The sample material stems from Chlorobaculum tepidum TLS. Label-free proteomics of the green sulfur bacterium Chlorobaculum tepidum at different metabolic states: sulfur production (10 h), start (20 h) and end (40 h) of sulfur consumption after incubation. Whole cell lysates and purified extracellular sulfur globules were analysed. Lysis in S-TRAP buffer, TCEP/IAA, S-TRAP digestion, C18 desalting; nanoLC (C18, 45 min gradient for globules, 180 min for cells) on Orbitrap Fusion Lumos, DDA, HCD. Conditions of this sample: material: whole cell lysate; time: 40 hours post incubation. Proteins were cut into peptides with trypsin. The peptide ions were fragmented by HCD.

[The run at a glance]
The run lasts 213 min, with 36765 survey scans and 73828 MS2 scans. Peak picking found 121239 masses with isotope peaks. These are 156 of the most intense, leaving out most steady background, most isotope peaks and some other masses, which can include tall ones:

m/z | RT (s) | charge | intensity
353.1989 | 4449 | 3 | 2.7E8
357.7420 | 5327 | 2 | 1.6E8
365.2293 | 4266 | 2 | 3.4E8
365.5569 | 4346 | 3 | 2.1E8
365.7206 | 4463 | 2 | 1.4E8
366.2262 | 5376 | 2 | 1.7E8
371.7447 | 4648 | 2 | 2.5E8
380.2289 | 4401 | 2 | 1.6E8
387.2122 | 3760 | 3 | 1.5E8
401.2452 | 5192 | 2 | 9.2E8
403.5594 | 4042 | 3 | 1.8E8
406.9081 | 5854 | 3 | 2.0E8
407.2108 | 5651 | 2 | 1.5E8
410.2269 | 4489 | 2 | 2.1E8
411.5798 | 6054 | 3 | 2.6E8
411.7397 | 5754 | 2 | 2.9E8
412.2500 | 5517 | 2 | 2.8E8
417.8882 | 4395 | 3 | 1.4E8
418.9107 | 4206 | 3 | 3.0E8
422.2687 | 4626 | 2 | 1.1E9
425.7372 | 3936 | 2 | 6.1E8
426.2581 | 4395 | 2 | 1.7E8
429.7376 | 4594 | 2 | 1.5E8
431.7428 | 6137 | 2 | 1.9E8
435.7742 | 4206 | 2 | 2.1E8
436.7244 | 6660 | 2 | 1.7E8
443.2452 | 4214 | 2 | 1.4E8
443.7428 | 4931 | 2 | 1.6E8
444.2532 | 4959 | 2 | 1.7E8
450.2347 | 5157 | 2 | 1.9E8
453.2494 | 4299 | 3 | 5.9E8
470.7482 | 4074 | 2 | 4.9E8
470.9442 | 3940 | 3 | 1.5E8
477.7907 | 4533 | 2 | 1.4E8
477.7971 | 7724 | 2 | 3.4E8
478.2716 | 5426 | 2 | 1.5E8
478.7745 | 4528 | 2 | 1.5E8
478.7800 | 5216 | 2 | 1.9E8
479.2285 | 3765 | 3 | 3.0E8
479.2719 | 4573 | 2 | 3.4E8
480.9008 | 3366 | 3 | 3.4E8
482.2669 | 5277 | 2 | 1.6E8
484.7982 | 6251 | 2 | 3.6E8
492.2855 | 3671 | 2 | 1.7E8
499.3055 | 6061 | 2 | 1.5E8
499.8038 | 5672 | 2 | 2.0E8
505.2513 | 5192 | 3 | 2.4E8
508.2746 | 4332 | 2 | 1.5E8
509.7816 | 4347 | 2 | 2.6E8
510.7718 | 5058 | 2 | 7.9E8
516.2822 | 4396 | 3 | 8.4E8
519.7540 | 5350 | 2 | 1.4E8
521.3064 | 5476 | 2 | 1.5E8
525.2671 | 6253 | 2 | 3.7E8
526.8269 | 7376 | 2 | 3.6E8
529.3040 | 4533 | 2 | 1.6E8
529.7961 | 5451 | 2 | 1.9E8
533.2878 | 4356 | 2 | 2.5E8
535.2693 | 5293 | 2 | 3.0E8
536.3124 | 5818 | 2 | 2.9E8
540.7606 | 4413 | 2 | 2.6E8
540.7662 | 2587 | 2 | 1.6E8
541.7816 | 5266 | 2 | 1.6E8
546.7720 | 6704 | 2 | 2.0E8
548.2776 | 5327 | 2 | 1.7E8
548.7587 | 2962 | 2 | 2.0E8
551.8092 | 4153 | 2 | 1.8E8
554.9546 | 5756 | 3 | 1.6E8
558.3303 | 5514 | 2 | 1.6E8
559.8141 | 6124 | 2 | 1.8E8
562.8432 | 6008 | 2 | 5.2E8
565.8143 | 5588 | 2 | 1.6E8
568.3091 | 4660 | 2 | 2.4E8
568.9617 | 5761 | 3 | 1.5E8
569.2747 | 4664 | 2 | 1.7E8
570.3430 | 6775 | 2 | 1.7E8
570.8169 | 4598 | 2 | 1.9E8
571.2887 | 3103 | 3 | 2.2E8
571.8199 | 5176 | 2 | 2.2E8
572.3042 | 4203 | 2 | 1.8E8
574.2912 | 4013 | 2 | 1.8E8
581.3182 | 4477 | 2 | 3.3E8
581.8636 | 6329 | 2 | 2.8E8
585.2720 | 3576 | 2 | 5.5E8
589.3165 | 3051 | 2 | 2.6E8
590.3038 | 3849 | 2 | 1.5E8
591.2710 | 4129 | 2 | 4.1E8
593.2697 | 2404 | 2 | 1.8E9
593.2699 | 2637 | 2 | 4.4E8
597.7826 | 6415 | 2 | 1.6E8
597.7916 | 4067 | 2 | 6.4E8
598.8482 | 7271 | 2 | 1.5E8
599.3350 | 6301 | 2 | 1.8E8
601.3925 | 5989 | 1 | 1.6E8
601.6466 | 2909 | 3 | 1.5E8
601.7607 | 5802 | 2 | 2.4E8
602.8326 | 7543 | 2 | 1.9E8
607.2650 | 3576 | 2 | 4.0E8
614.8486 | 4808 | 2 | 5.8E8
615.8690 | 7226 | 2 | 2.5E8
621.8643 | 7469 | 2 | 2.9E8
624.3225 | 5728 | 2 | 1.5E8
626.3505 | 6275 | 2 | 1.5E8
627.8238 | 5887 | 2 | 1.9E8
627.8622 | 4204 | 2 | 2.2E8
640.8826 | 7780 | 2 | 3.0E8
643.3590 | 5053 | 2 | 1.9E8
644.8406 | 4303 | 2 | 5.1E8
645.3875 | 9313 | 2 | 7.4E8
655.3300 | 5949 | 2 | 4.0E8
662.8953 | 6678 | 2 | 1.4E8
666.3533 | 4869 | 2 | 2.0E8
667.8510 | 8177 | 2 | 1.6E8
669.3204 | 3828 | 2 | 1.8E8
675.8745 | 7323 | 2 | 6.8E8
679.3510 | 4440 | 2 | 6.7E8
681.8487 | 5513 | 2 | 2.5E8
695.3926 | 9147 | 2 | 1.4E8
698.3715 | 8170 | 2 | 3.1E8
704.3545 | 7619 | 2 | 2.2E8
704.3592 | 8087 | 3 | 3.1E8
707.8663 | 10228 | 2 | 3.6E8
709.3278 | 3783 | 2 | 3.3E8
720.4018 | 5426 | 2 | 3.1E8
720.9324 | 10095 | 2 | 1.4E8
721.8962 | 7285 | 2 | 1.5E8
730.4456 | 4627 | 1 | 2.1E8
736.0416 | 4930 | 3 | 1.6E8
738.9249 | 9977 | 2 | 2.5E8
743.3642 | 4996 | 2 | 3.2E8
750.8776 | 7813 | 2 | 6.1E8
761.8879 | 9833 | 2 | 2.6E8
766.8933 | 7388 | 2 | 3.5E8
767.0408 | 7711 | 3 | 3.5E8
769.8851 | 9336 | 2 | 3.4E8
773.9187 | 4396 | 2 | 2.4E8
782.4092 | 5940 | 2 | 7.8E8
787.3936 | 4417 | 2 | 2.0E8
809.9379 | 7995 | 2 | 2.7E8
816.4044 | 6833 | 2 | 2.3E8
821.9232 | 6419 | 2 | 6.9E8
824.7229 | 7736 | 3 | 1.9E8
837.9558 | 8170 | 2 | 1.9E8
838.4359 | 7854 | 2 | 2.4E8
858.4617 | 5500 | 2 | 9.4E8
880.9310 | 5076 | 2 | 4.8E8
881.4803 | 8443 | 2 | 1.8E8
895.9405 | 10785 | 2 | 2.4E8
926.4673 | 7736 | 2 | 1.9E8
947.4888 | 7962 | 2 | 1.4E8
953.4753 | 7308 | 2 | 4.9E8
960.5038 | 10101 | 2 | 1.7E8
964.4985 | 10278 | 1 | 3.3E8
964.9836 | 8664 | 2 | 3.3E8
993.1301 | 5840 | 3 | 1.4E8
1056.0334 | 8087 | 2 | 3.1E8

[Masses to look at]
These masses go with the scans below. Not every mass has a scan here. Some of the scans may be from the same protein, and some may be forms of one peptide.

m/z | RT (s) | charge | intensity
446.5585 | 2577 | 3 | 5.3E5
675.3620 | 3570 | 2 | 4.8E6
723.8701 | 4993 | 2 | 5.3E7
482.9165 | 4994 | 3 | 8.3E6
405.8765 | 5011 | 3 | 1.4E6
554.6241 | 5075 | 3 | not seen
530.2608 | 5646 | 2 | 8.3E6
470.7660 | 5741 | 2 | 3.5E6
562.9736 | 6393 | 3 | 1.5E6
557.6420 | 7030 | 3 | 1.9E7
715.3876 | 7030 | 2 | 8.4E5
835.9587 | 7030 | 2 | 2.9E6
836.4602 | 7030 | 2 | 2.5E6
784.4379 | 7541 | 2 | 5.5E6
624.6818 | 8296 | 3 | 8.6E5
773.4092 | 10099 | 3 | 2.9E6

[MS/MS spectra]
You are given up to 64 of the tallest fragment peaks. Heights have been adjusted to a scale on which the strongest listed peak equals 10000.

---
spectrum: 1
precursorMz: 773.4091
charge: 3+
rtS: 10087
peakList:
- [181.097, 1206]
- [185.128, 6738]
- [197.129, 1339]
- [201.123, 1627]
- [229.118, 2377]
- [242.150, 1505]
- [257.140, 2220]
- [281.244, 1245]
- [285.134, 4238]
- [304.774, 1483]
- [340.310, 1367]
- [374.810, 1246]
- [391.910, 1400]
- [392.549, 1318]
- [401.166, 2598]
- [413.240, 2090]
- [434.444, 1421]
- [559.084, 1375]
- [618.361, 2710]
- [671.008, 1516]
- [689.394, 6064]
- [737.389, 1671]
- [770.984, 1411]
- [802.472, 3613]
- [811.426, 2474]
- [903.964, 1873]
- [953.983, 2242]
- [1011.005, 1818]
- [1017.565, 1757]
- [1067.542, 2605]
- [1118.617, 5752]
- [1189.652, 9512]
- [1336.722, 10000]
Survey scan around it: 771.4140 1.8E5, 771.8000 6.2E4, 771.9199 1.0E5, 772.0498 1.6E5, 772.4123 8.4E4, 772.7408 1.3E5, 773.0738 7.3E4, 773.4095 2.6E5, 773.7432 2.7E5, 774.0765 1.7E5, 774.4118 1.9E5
Identified fragments: b2 (185.13); internal-ID-CO (201.12); internal-ID (229.12); internal-QL (242.15); internal-FH-CO (257.14); internal-FH (285.13); internal-DVAD (401.17); b4 (413.24); y5 (618.36); y6 (689.39); y13²⁺ (737.39); y7 (802.47); y16²⁺ (903.96); y18²⁺ (1011.01); y9 (1017.57); y19²⁺ (1067.54); y10 (1118.62); y11 (1189.65); y12 (1336.72)
Interpretation: AIIDVADFHFATSQLAQTTLR (high)
Source protein: Protein QmcA (CT0796, Q8KE93)

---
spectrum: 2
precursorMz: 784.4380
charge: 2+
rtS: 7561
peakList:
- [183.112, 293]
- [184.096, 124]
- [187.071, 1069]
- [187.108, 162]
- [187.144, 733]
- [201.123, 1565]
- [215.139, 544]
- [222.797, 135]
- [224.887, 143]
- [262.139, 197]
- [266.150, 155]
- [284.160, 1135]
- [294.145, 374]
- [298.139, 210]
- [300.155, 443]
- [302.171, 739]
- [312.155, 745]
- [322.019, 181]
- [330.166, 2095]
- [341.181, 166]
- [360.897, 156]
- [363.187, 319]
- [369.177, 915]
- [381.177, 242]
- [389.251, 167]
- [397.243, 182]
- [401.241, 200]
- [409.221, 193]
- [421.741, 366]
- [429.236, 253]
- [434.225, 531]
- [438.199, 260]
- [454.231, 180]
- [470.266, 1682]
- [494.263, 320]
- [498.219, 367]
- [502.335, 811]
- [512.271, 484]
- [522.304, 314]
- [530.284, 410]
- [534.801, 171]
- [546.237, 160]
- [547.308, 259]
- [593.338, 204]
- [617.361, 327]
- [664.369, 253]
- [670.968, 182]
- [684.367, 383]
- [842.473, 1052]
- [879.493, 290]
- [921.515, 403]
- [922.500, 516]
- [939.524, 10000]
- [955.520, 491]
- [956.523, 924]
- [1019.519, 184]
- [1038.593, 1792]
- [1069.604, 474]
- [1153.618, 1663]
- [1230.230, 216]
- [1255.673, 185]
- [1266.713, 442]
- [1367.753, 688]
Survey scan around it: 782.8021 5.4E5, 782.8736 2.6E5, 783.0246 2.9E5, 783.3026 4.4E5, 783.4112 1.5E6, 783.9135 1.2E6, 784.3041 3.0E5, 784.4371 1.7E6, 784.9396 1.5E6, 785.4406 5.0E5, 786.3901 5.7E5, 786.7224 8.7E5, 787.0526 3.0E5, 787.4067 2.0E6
Identified fragments: b2-H2O (183.11); internal-TL-CO (187.14); b2 (201.12); internal-TL (215.14); b3-H2O (284.16); b3 (302.17); internal-DVP (312.16); internal-TLD (330.17); y3 (389.25); b4-H2O (397.24); y7²⁺ (421.74); internal-VTLD (429.24); internal-PPQD (438.20); internal-PQDI (454.23); y8²⁺ (470.27); y4 (502.34); b5-H2O (512.27); b5 (530.28); y5 (617.36); internal-PPQDII (664.37); y7 (842.47); y8-H2O (921.52); y8-NH3 (922.50); y8 (939.52); y9 (1038.59); y10 (1153.62); y11 (1266.71); y12 (1367.75)
Interpretation: TVTLDVPPQDIITR (high)
Source protein: Protein QmcA (CT0796, Q8KE93)

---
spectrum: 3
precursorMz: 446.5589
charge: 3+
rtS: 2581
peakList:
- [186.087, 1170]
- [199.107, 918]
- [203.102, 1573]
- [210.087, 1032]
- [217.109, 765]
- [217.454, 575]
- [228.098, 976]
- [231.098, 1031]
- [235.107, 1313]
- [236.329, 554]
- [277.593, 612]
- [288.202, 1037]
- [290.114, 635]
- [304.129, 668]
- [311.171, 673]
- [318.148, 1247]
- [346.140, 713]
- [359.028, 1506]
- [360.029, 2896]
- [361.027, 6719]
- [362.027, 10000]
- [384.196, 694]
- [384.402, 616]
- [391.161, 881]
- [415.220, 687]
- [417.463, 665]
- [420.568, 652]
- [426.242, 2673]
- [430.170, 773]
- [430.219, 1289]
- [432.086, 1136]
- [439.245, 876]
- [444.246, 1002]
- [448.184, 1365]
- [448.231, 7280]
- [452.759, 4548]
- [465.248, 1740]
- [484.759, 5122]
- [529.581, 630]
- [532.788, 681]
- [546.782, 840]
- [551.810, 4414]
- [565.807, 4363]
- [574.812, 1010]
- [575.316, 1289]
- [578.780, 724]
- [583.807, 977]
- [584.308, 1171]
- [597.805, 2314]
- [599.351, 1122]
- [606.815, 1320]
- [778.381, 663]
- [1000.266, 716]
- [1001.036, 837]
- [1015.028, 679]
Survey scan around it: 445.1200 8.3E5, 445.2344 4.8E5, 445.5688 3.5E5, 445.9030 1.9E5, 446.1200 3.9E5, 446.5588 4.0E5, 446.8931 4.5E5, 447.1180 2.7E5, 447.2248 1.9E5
Identified fragments: none made
Interpretation: no confident match

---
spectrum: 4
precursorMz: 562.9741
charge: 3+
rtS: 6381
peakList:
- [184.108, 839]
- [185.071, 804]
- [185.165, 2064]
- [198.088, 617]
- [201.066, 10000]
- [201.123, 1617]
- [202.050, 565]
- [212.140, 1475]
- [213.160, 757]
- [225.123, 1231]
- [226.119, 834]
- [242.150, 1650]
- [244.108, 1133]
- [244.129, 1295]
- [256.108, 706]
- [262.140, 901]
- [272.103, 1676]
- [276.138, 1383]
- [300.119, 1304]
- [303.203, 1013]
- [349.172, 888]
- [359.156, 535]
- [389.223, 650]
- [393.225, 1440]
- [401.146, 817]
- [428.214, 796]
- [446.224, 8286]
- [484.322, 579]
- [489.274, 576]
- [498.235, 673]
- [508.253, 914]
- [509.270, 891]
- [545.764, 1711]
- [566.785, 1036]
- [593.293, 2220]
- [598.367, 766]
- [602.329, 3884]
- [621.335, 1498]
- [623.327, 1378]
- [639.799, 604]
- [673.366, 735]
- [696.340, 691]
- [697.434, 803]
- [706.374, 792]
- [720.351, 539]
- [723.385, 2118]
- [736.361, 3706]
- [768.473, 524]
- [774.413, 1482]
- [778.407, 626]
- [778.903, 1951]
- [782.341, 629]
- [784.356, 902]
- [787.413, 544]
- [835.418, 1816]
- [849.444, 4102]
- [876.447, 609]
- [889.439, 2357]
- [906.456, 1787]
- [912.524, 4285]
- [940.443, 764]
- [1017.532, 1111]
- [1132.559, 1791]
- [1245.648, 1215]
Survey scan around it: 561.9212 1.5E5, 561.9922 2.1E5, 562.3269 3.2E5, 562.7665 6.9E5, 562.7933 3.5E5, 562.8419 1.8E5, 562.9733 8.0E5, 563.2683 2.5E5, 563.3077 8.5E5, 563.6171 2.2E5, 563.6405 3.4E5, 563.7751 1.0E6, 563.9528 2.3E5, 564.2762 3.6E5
Identified fragments: b2-NH3 (225.12); b2 (242.15); y3 (303.20); internal-DKD (359.16); y9²⁺ (509.27); y10²⁺ (566.79); y5 (602.33); y11²⁺ (623.33); y6 (673.37); y13²⁺ (723.39); y7 (774.41); y14-H2O²⁺ (778.41); y14-NH3²⁺ (778.90); y14²⁺ (787.41); y8 (889.44); y9 (1017.53); y10 (1132.56); y11 (1245.65)
Interpretation: IQSILDKDTAPW(ox)GVK (low) / IQSILDKDTAP(ox)WGVK (very low)
The peaks do not settle the modification site.
Source protein: Protein QmcA (CT0796, Q8KE93), if the peptide is right

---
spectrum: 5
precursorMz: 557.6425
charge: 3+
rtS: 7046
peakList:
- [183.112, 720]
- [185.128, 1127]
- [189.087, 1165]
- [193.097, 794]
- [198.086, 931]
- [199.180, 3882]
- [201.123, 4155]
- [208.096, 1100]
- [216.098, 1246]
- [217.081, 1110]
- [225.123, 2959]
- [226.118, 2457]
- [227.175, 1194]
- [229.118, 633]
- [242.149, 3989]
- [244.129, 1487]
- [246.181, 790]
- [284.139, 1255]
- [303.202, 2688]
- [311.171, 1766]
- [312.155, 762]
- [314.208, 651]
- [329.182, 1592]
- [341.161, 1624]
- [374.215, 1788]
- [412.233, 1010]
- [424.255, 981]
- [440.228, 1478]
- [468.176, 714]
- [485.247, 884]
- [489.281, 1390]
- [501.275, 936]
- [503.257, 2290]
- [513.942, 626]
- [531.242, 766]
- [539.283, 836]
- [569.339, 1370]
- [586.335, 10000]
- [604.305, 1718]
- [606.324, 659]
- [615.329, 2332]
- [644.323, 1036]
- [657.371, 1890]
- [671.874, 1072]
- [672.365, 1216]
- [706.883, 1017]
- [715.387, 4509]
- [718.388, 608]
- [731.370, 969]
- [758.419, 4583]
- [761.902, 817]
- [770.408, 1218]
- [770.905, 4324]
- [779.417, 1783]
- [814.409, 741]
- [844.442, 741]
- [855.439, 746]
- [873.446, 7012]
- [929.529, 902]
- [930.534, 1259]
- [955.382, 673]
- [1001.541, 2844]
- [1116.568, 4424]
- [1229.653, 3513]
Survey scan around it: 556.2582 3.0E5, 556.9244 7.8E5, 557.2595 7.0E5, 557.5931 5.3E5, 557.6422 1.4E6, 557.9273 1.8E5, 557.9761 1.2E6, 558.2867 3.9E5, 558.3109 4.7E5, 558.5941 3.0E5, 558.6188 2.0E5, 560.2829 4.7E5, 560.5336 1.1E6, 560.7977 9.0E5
Identified fragments: internal-SI-H2O (183.11); internal-DT-CO (189.09); internal-QS-H2O (198.09); internal-IL-CO (199.18); internal-SI (201.12); internal-QS (216.10); internal-DT (217.08); b2-NH3 (225.12); internal-IL (227.18); internal-LD (229.12); b2 (242.15); internal-DK (244.13); y2 (246.18); internal-PW (284.14); y3 (303.20); b3-H2O (311.17); b3-NH3 (312.16); internal-SIL (314.21); b3 (329.18); internal-PWG (341.16); b4-H2O (424.26); internal-PWGV (440.23); y4 (489.28); y9²⁺ (501.28); y5 (586.34); y11-H2O²⁺ (606.32); y11²⁺ (615.33); y6 (657.37); y12²⁺ (671.87); y13²⁺ (715.39); y7 (758.42); y14-H2O²⁺ (770.41); y14-NH3²⁺ (770.91); y14²⁺ (779.42); y8-H2O (855.44); y8 (873.45); y9 (1001.54); y10 (1116.57); y11 (1229.65)
Interpretation: IQSILDKDTAPWGVK (high)
Source protein: Protein QmcA (CT0796, Q8KE93)

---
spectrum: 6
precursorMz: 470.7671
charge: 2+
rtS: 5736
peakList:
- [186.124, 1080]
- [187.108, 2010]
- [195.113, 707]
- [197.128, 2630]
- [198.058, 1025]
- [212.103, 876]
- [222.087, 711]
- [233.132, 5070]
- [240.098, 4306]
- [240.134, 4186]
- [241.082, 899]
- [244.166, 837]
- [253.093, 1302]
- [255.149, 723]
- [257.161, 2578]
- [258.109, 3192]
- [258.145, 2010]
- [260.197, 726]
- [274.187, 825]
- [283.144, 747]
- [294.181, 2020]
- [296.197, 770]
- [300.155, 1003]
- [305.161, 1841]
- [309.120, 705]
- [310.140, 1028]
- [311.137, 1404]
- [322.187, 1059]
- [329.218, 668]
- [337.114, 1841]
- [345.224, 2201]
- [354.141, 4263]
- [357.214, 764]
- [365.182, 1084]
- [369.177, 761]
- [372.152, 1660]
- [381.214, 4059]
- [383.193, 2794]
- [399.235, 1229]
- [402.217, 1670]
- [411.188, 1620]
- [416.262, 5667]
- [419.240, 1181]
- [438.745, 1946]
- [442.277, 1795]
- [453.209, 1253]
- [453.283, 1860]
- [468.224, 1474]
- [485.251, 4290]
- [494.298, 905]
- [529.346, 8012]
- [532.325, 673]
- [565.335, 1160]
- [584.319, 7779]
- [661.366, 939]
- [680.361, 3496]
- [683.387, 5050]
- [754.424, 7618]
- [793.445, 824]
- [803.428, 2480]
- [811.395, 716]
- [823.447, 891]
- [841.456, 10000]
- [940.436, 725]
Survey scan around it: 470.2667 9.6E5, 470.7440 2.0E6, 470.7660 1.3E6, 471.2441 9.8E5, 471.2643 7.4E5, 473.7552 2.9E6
Identified fragments: b2 (187.11); b3-H2O (240.13); b3 (258.15); y2-NH3 (305.16); y2 (322.19); a4 (329.22); b4 (357.21); y3-NH3 (468.22); y3 (485.25); y4 (584.32); y5 (683.39); y6 (754.42); y7-H2O (823.45); y7 (841.46)
Interpretation: VSAVVYFR (high)
Source protein: Protein QmcA (CT0796, Q8KE93)
Likely co-fragmented peptide: M(ox)IDAISFK (2+, m/z 470.74): y2 (294.18); y3 (381.21); y4 (494.30); y5 (565.34); y6 (680.36); y7 (793.45)

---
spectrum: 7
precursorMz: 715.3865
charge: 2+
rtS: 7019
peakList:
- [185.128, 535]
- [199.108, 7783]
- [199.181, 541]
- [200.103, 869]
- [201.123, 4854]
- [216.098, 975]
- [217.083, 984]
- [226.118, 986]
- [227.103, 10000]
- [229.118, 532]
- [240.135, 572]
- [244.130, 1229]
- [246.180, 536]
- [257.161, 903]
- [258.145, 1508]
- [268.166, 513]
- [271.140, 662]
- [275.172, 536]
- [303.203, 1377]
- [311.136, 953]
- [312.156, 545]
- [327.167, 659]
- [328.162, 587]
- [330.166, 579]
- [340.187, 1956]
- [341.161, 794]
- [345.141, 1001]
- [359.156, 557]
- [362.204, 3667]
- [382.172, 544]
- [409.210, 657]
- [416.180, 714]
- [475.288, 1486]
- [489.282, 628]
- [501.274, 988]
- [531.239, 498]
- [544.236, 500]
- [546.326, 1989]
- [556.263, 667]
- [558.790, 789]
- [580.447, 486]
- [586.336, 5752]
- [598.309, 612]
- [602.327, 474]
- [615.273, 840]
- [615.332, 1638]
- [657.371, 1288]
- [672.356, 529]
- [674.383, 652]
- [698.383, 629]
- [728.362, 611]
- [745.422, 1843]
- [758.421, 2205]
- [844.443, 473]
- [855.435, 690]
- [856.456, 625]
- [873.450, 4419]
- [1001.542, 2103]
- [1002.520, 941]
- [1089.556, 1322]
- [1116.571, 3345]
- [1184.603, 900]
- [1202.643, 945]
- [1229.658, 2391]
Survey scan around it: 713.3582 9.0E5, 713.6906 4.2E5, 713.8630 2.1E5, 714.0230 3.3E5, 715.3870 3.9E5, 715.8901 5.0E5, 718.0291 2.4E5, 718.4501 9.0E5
Relative to scan 5, this peptide measures about 241.15 Da lighter. The two peak together, so the shorter may have broken off the longer in the ion source. Shared peaks include that scan's y6, y7, y8, y9, y9²⁺, y10, y11 and y11²⁺.
Identified fragments: b2 (201.12); y2 (246.18); y3 (303.20); internal-PWG (341.16); internal-DKD (359.16); y4 (489.28); y9²⁺ (501.27); y10²⁺ (558.79); y5 (586.34); y11²⁺ (615.33); y6 (657.37); b6 (672.36); y7 (758.42); b8 (844.44); y8-H2O (855.44); y8 (873.45); y9 (1001.54); y10 (1116.57); b11 (1184.60); y11 (1229.66)
Interpretation: SILDKDTAPWGVK (high)
Source protein: Protein QmcA (CT0796, Q8KE93)

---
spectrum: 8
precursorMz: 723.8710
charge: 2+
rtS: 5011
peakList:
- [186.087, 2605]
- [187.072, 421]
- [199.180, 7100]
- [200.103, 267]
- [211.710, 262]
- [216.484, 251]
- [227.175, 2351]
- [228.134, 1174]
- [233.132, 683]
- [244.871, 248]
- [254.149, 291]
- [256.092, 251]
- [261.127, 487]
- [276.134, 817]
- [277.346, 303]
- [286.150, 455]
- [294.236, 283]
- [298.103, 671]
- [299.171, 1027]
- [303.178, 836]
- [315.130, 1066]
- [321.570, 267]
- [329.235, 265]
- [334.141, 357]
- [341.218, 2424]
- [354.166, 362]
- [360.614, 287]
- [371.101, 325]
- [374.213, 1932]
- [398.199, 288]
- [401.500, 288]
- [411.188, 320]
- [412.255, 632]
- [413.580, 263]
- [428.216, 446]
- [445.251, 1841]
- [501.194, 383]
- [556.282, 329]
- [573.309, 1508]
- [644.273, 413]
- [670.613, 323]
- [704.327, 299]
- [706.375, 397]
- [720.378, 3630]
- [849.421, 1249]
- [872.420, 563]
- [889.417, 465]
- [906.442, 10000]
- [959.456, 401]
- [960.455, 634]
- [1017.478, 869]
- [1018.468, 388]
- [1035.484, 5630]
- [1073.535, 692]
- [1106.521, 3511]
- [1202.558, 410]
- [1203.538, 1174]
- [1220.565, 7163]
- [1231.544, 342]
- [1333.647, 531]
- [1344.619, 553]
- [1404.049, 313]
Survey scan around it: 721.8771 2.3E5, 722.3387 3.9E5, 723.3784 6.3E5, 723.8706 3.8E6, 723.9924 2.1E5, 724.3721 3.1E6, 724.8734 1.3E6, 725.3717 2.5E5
Identified fragments: internal-NA (186.09); internal-EG (187.07); a2 (199.18); internal-QA (200.10); b2 (227.18); internal-IN (228.13); internal-FQ (276.13); y2-NH3 (286.15); internal-INA (299.17); y2 (303.18); internal-NAE (315.13); internal-GEF (334.14); b3 (341.22); y3 (374.21); b4 (412.26); internal-INAE (428.22); y4 (445.25); y5-NH3 (556.28); y5 (573.31); y6 (720.38); y7 (849.42); y8-NH3 (889.42); y8 (906.44); y9-H2O (1017.48); y9 (1035.48); b10 (1073.54); y10 (1106.52); y11-H2O (1202.56); y11-NH3 (1203.54); y11 (1220.57); y12 (1333.65)
Interpretation: IINAEGEFQAAQR (high)
Source protein: Protein QmcA (CT0796, Q8KE93)

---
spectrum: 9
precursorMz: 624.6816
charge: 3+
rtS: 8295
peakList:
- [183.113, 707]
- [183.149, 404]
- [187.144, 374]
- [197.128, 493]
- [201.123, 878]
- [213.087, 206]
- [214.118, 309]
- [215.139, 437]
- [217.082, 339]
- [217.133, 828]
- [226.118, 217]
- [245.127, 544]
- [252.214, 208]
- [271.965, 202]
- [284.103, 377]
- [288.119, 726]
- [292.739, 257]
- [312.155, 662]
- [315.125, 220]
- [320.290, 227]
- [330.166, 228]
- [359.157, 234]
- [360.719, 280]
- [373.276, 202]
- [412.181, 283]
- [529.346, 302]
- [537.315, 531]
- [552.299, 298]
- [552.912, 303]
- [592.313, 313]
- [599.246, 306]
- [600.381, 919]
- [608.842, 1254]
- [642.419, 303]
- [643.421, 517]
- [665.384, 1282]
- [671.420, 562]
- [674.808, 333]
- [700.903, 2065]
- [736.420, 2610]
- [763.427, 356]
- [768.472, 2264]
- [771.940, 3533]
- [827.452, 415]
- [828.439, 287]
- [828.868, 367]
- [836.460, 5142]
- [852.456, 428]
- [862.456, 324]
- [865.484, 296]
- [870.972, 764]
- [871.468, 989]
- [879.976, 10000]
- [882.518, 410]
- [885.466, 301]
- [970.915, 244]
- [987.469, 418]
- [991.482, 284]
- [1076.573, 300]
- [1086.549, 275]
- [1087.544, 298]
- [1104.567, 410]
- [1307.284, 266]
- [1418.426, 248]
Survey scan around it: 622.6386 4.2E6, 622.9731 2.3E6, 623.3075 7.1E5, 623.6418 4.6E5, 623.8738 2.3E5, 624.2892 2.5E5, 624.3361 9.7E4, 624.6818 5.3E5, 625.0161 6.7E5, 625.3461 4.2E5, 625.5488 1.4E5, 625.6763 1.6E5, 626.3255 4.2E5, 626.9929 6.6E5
Identified fragments: none made
Interpretation: none found

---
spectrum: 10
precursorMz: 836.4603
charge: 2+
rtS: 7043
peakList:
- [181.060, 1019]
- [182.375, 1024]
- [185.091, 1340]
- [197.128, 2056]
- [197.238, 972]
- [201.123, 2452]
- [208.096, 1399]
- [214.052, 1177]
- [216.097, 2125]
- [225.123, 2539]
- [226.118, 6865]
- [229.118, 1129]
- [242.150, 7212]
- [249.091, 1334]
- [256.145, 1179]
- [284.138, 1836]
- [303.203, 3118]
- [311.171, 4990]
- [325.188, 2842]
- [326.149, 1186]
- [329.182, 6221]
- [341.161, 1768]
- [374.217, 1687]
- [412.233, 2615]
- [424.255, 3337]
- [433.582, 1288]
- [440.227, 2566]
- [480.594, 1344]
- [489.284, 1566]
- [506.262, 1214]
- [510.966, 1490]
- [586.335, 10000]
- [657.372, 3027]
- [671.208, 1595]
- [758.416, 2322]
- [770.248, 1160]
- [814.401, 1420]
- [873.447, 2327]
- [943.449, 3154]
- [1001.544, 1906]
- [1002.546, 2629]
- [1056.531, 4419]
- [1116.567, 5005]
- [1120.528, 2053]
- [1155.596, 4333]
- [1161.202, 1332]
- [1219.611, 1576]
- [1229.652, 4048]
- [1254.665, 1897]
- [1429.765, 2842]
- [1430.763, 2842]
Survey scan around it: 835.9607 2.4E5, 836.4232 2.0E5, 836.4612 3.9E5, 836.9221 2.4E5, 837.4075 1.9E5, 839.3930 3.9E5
Identified fragments: internal-SI (201.12); internal-QS (216.10); b2-NH3 (225.12); internal-LD (229.12); b2 (242.15); internal-PW-CO (256.15); internal-PW (284.14); y3 (303.20); b3-H2O (311.17); b3 (329.18); internal-PWG (341.16); b4-H2O (424.26); internal-PWGV (440.23); y4 (489.28); y5 (586.34); y6 (657.37); y7 (758.42); y8 (873.45); y9 (1001.54); y9 isotope (1002.55); y10 (1116.57); y11 (1229.65); y13 (1429.77); y13 isotope (1430.76)
Interpretation: IQSILDKDTAPWGVK at M+1 (high)
Source protein: Protein QmcA (CT0796, Q8KE93)

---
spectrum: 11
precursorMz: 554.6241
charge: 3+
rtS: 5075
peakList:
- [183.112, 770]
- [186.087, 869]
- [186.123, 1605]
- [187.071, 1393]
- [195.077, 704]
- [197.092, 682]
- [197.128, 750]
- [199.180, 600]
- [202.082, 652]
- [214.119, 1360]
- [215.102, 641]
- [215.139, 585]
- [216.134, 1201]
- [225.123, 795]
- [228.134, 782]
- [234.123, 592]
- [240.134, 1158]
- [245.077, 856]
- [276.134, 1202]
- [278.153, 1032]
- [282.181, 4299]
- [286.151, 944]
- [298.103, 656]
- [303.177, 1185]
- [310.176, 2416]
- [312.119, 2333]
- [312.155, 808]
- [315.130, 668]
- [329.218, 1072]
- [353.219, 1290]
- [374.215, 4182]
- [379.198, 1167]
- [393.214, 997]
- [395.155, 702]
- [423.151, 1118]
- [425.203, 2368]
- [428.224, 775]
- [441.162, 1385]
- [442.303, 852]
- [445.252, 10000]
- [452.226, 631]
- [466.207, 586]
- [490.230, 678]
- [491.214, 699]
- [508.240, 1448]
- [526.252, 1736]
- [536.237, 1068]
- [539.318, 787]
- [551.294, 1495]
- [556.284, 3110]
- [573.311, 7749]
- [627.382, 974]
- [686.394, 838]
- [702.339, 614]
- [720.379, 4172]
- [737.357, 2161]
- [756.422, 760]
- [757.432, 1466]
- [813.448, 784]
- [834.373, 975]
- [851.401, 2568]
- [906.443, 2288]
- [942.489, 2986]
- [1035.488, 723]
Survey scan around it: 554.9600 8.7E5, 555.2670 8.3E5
Against scan 8, the neutral mass is about 215.12 Da heavier. The peaks in common include scan 8's y2, y3, y4, y5, y6, y8 and y9. Shifted by that mass: that scan's b2 to 442.30 (b4 here), b4 to 627.38 (b6 here).
Identified fragments: internal-NA (186.09); internal-EG (187.07); b2 (216.13); internal-IN (228.13); internal-FQ (276.13); y2-NH3 (286.15); y2 (303.18); internal-NAE (315.13); b3 (329.22); y3 (374.22); y4-NH3 (428.22); b4 (442.30); y4 (445.25); b5-NH3 (539.32); y5-NH3 (556.28); y5 (573.31); b6 (627.38); y6 (720.38); b7 (756.42); b8 (813.45); y8 (906.44); b9 (942.49); y9 (1035.49)
Interpretation: SKIINAEGEFQAAQR (high)
Source protein: Protein QmcA (CT0796, Q8KE93)

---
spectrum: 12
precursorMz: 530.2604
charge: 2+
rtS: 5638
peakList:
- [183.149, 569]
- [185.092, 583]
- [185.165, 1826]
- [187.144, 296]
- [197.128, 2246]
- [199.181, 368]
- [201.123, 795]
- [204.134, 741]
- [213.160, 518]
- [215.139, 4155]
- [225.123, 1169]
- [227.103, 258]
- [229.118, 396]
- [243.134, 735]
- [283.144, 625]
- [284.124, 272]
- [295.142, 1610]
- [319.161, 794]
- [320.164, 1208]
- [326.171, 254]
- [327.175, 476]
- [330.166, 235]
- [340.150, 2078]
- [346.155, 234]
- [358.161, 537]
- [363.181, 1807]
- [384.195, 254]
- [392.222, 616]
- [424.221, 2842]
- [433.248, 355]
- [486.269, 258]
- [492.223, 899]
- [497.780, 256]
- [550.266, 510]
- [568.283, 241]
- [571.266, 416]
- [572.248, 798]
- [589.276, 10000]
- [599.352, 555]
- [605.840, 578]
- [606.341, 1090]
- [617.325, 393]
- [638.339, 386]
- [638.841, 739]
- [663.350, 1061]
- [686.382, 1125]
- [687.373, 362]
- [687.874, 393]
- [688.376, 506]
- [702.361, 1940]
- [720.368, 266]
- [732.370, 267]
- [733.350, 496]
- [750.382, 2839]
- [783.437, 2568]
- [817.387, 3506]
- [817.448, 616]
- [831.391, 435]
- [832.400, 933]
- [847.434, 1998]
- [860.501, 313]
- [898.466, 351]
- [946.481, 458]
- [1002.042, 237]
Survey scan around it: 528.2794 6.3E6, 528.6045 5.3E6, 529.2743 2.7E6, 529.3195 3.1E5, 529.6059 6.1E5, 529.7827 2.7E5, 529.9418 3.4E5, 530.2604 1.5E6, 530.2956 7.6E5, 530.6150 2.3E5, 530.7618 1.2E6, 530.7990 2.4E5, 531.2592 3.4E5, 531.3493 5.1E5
Identified fragments: internal-ID-CO (201.12); a2 (215.14); b2-H2O (225.12); internal-PE (227.10); internal-ID (229.12); b2 (243.13); internal-PEG (284.12); y5²⁺ (295.14); internal-DLP (326.17); a3 (330.17); b3-H2O (340.15); y3-NH3 (346.16); b3 (358.16); y3 (363.18); y4 (492.22); y5-H2O (571.27); y5-NH3 (572.25); y5 (589.28); y6 (702.36); y7 (817.39)
Interpretation: EIDLPEGMR (high)
Source protein: Protein QmcA (CT0796, Q8KE93)

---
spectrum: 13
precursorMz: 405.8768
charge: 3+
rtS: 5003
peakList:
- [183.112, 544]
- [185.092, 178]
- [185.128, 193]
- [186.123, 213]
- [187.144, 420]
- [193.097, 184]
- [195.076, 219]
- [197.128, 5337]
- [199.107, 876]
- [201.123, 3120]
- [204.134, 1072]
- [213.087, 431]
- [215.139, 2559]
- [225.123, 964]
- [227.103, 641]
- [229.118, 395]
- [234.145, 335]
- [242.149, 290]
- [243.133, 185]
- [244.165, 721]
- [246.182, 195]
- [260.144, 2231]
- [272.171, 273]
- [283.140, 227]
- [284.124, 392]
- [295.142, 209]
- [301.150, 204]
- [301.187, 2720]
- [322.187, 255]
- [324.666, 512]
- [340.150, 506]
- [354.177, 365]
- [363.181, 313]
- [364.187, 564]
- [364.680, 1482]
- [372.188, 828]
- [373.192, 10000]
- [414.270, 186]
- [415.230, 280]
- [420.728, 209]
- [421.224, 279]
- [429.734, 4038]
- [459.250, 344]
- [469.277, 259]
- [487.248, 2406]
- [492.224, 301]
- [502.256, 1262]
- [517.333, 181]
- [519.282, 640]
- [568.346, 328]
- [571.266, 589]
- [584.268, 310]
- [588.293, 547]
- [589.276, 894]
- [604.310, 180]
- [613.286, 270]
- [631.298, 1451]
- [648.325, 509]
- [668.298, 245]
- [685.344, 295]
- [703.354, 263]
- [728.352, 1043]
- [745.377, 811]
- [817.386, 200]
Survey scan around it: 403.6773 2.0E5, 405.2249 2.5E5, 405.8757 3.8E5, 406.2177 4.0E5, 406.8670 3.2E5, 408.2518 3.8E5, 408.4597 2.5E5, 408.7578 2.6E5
Against scan 12, the neutral mass is about 156.10 Da heavier. Recurring here: scan 12's b2. Shifted by that mass, divided by the ion's charge: scan 12's y3 to 519.28 (y4 here), y4 to 648.33 (y5 here), y5 to 745.38 (y6 here), y5²⁺ to 373.19 (y6²⁺ here).
Identified fragments: internal-PE-CO (199.11); internal-ID-CO (201.12); a2 (215.14); b2-H2O (225.12); internal-PE (227.10); internal-ID (229.12); b2 (243.13); y4²⁺ (260.14); internal-PEG (284.12); y5²⁺ (324.67); b3-H2O (340.15); y6-H2O²⁺ (364.19); y6-NH3²⁺ (364.68); y6²⁺ (373.19); y7-H2O²⁺ (420.73); y7-NH3²⁺ (421.22); y7²⁺ (429.73); y8²⁺ (487.25); y4-NH3 (502.26); y4 (519.28); internal-PEGMR (571.27); y5-NH3 (631.30); y5 (648.33); y6-NH3 (728.35); y6 (745.38)
Interpretation: EIDLPEGMRR (high)
Source protein: Protein QmcA (CT0796, Q8KE93)
Likely co-fragmented peptide: GDKAPDFALPGK (3+, m/z 405.88): y2 (204.13); b3 (301.15); y3 (301.19); b4 (372.19); y4 (414.27); b6 (584.27)

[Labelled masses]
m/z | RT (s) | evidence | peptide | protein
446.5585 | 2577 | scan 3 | no label | -
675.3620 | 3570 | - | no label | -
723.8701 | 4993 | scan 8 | IINAEGEFQAAQR | Protein QmcA (Q8KE93)
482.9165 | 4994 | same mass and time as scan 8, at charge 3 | IINAEGEFQAAQR | Protein QmcA (Q8KE93)
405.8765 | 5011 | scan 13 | EIDLPEGMRR | Protein QmcA (Q8KE93)
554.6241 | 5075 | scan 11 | SKIINAEGEFQAAQR | Protein QmcA (Q8KE93)
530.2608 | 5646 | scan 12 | EIDLPEGMR | Protein QmcA (Q8KE93)
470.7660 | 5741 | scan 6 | VSAVVYFR | Protein QmcA (Q8KE93)
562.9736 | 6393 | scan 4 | IQSILDKDTAPW(ox)GVK (uncertain) | Protein QmcA (Q8KE93), if the peptide is right
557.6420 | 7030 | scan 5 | IQSILDKDTAPWGVK | Protein QmcA (Q8KE93)
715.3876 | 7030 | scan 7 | SILDKDTAPWGVK | Protein QmcA (Q8KE93)
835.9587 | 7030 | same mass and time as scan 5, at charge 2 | IQSILDKDTAPWGVK | Protein QmcA (Q8KE93)
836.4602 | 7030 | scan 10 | IQSILDKDTAPWGVK at M+1 | Protein QmcA (Q8KE93)
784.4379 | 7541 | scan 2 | TVTLDVPPQDIITR | Protein QmcA (Q8KE93)
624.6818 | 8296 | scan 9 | no label | -
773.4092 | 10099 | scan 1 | AIIDVADFHFATSQLAQTTLR | Protein QmcA (Q8KE93)

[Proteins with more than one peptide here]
- Scans 1, 2, 5, 6, 7, 8, 10, 11, 12 and 13: 9 peptides of Protein QmcA (CT0796, Q8KE93). These scans cover residues 63-76, 83-90, 97-117, 139-153, 161-170 and 184-198 of its 249 residues. Scan 4 may belong here too.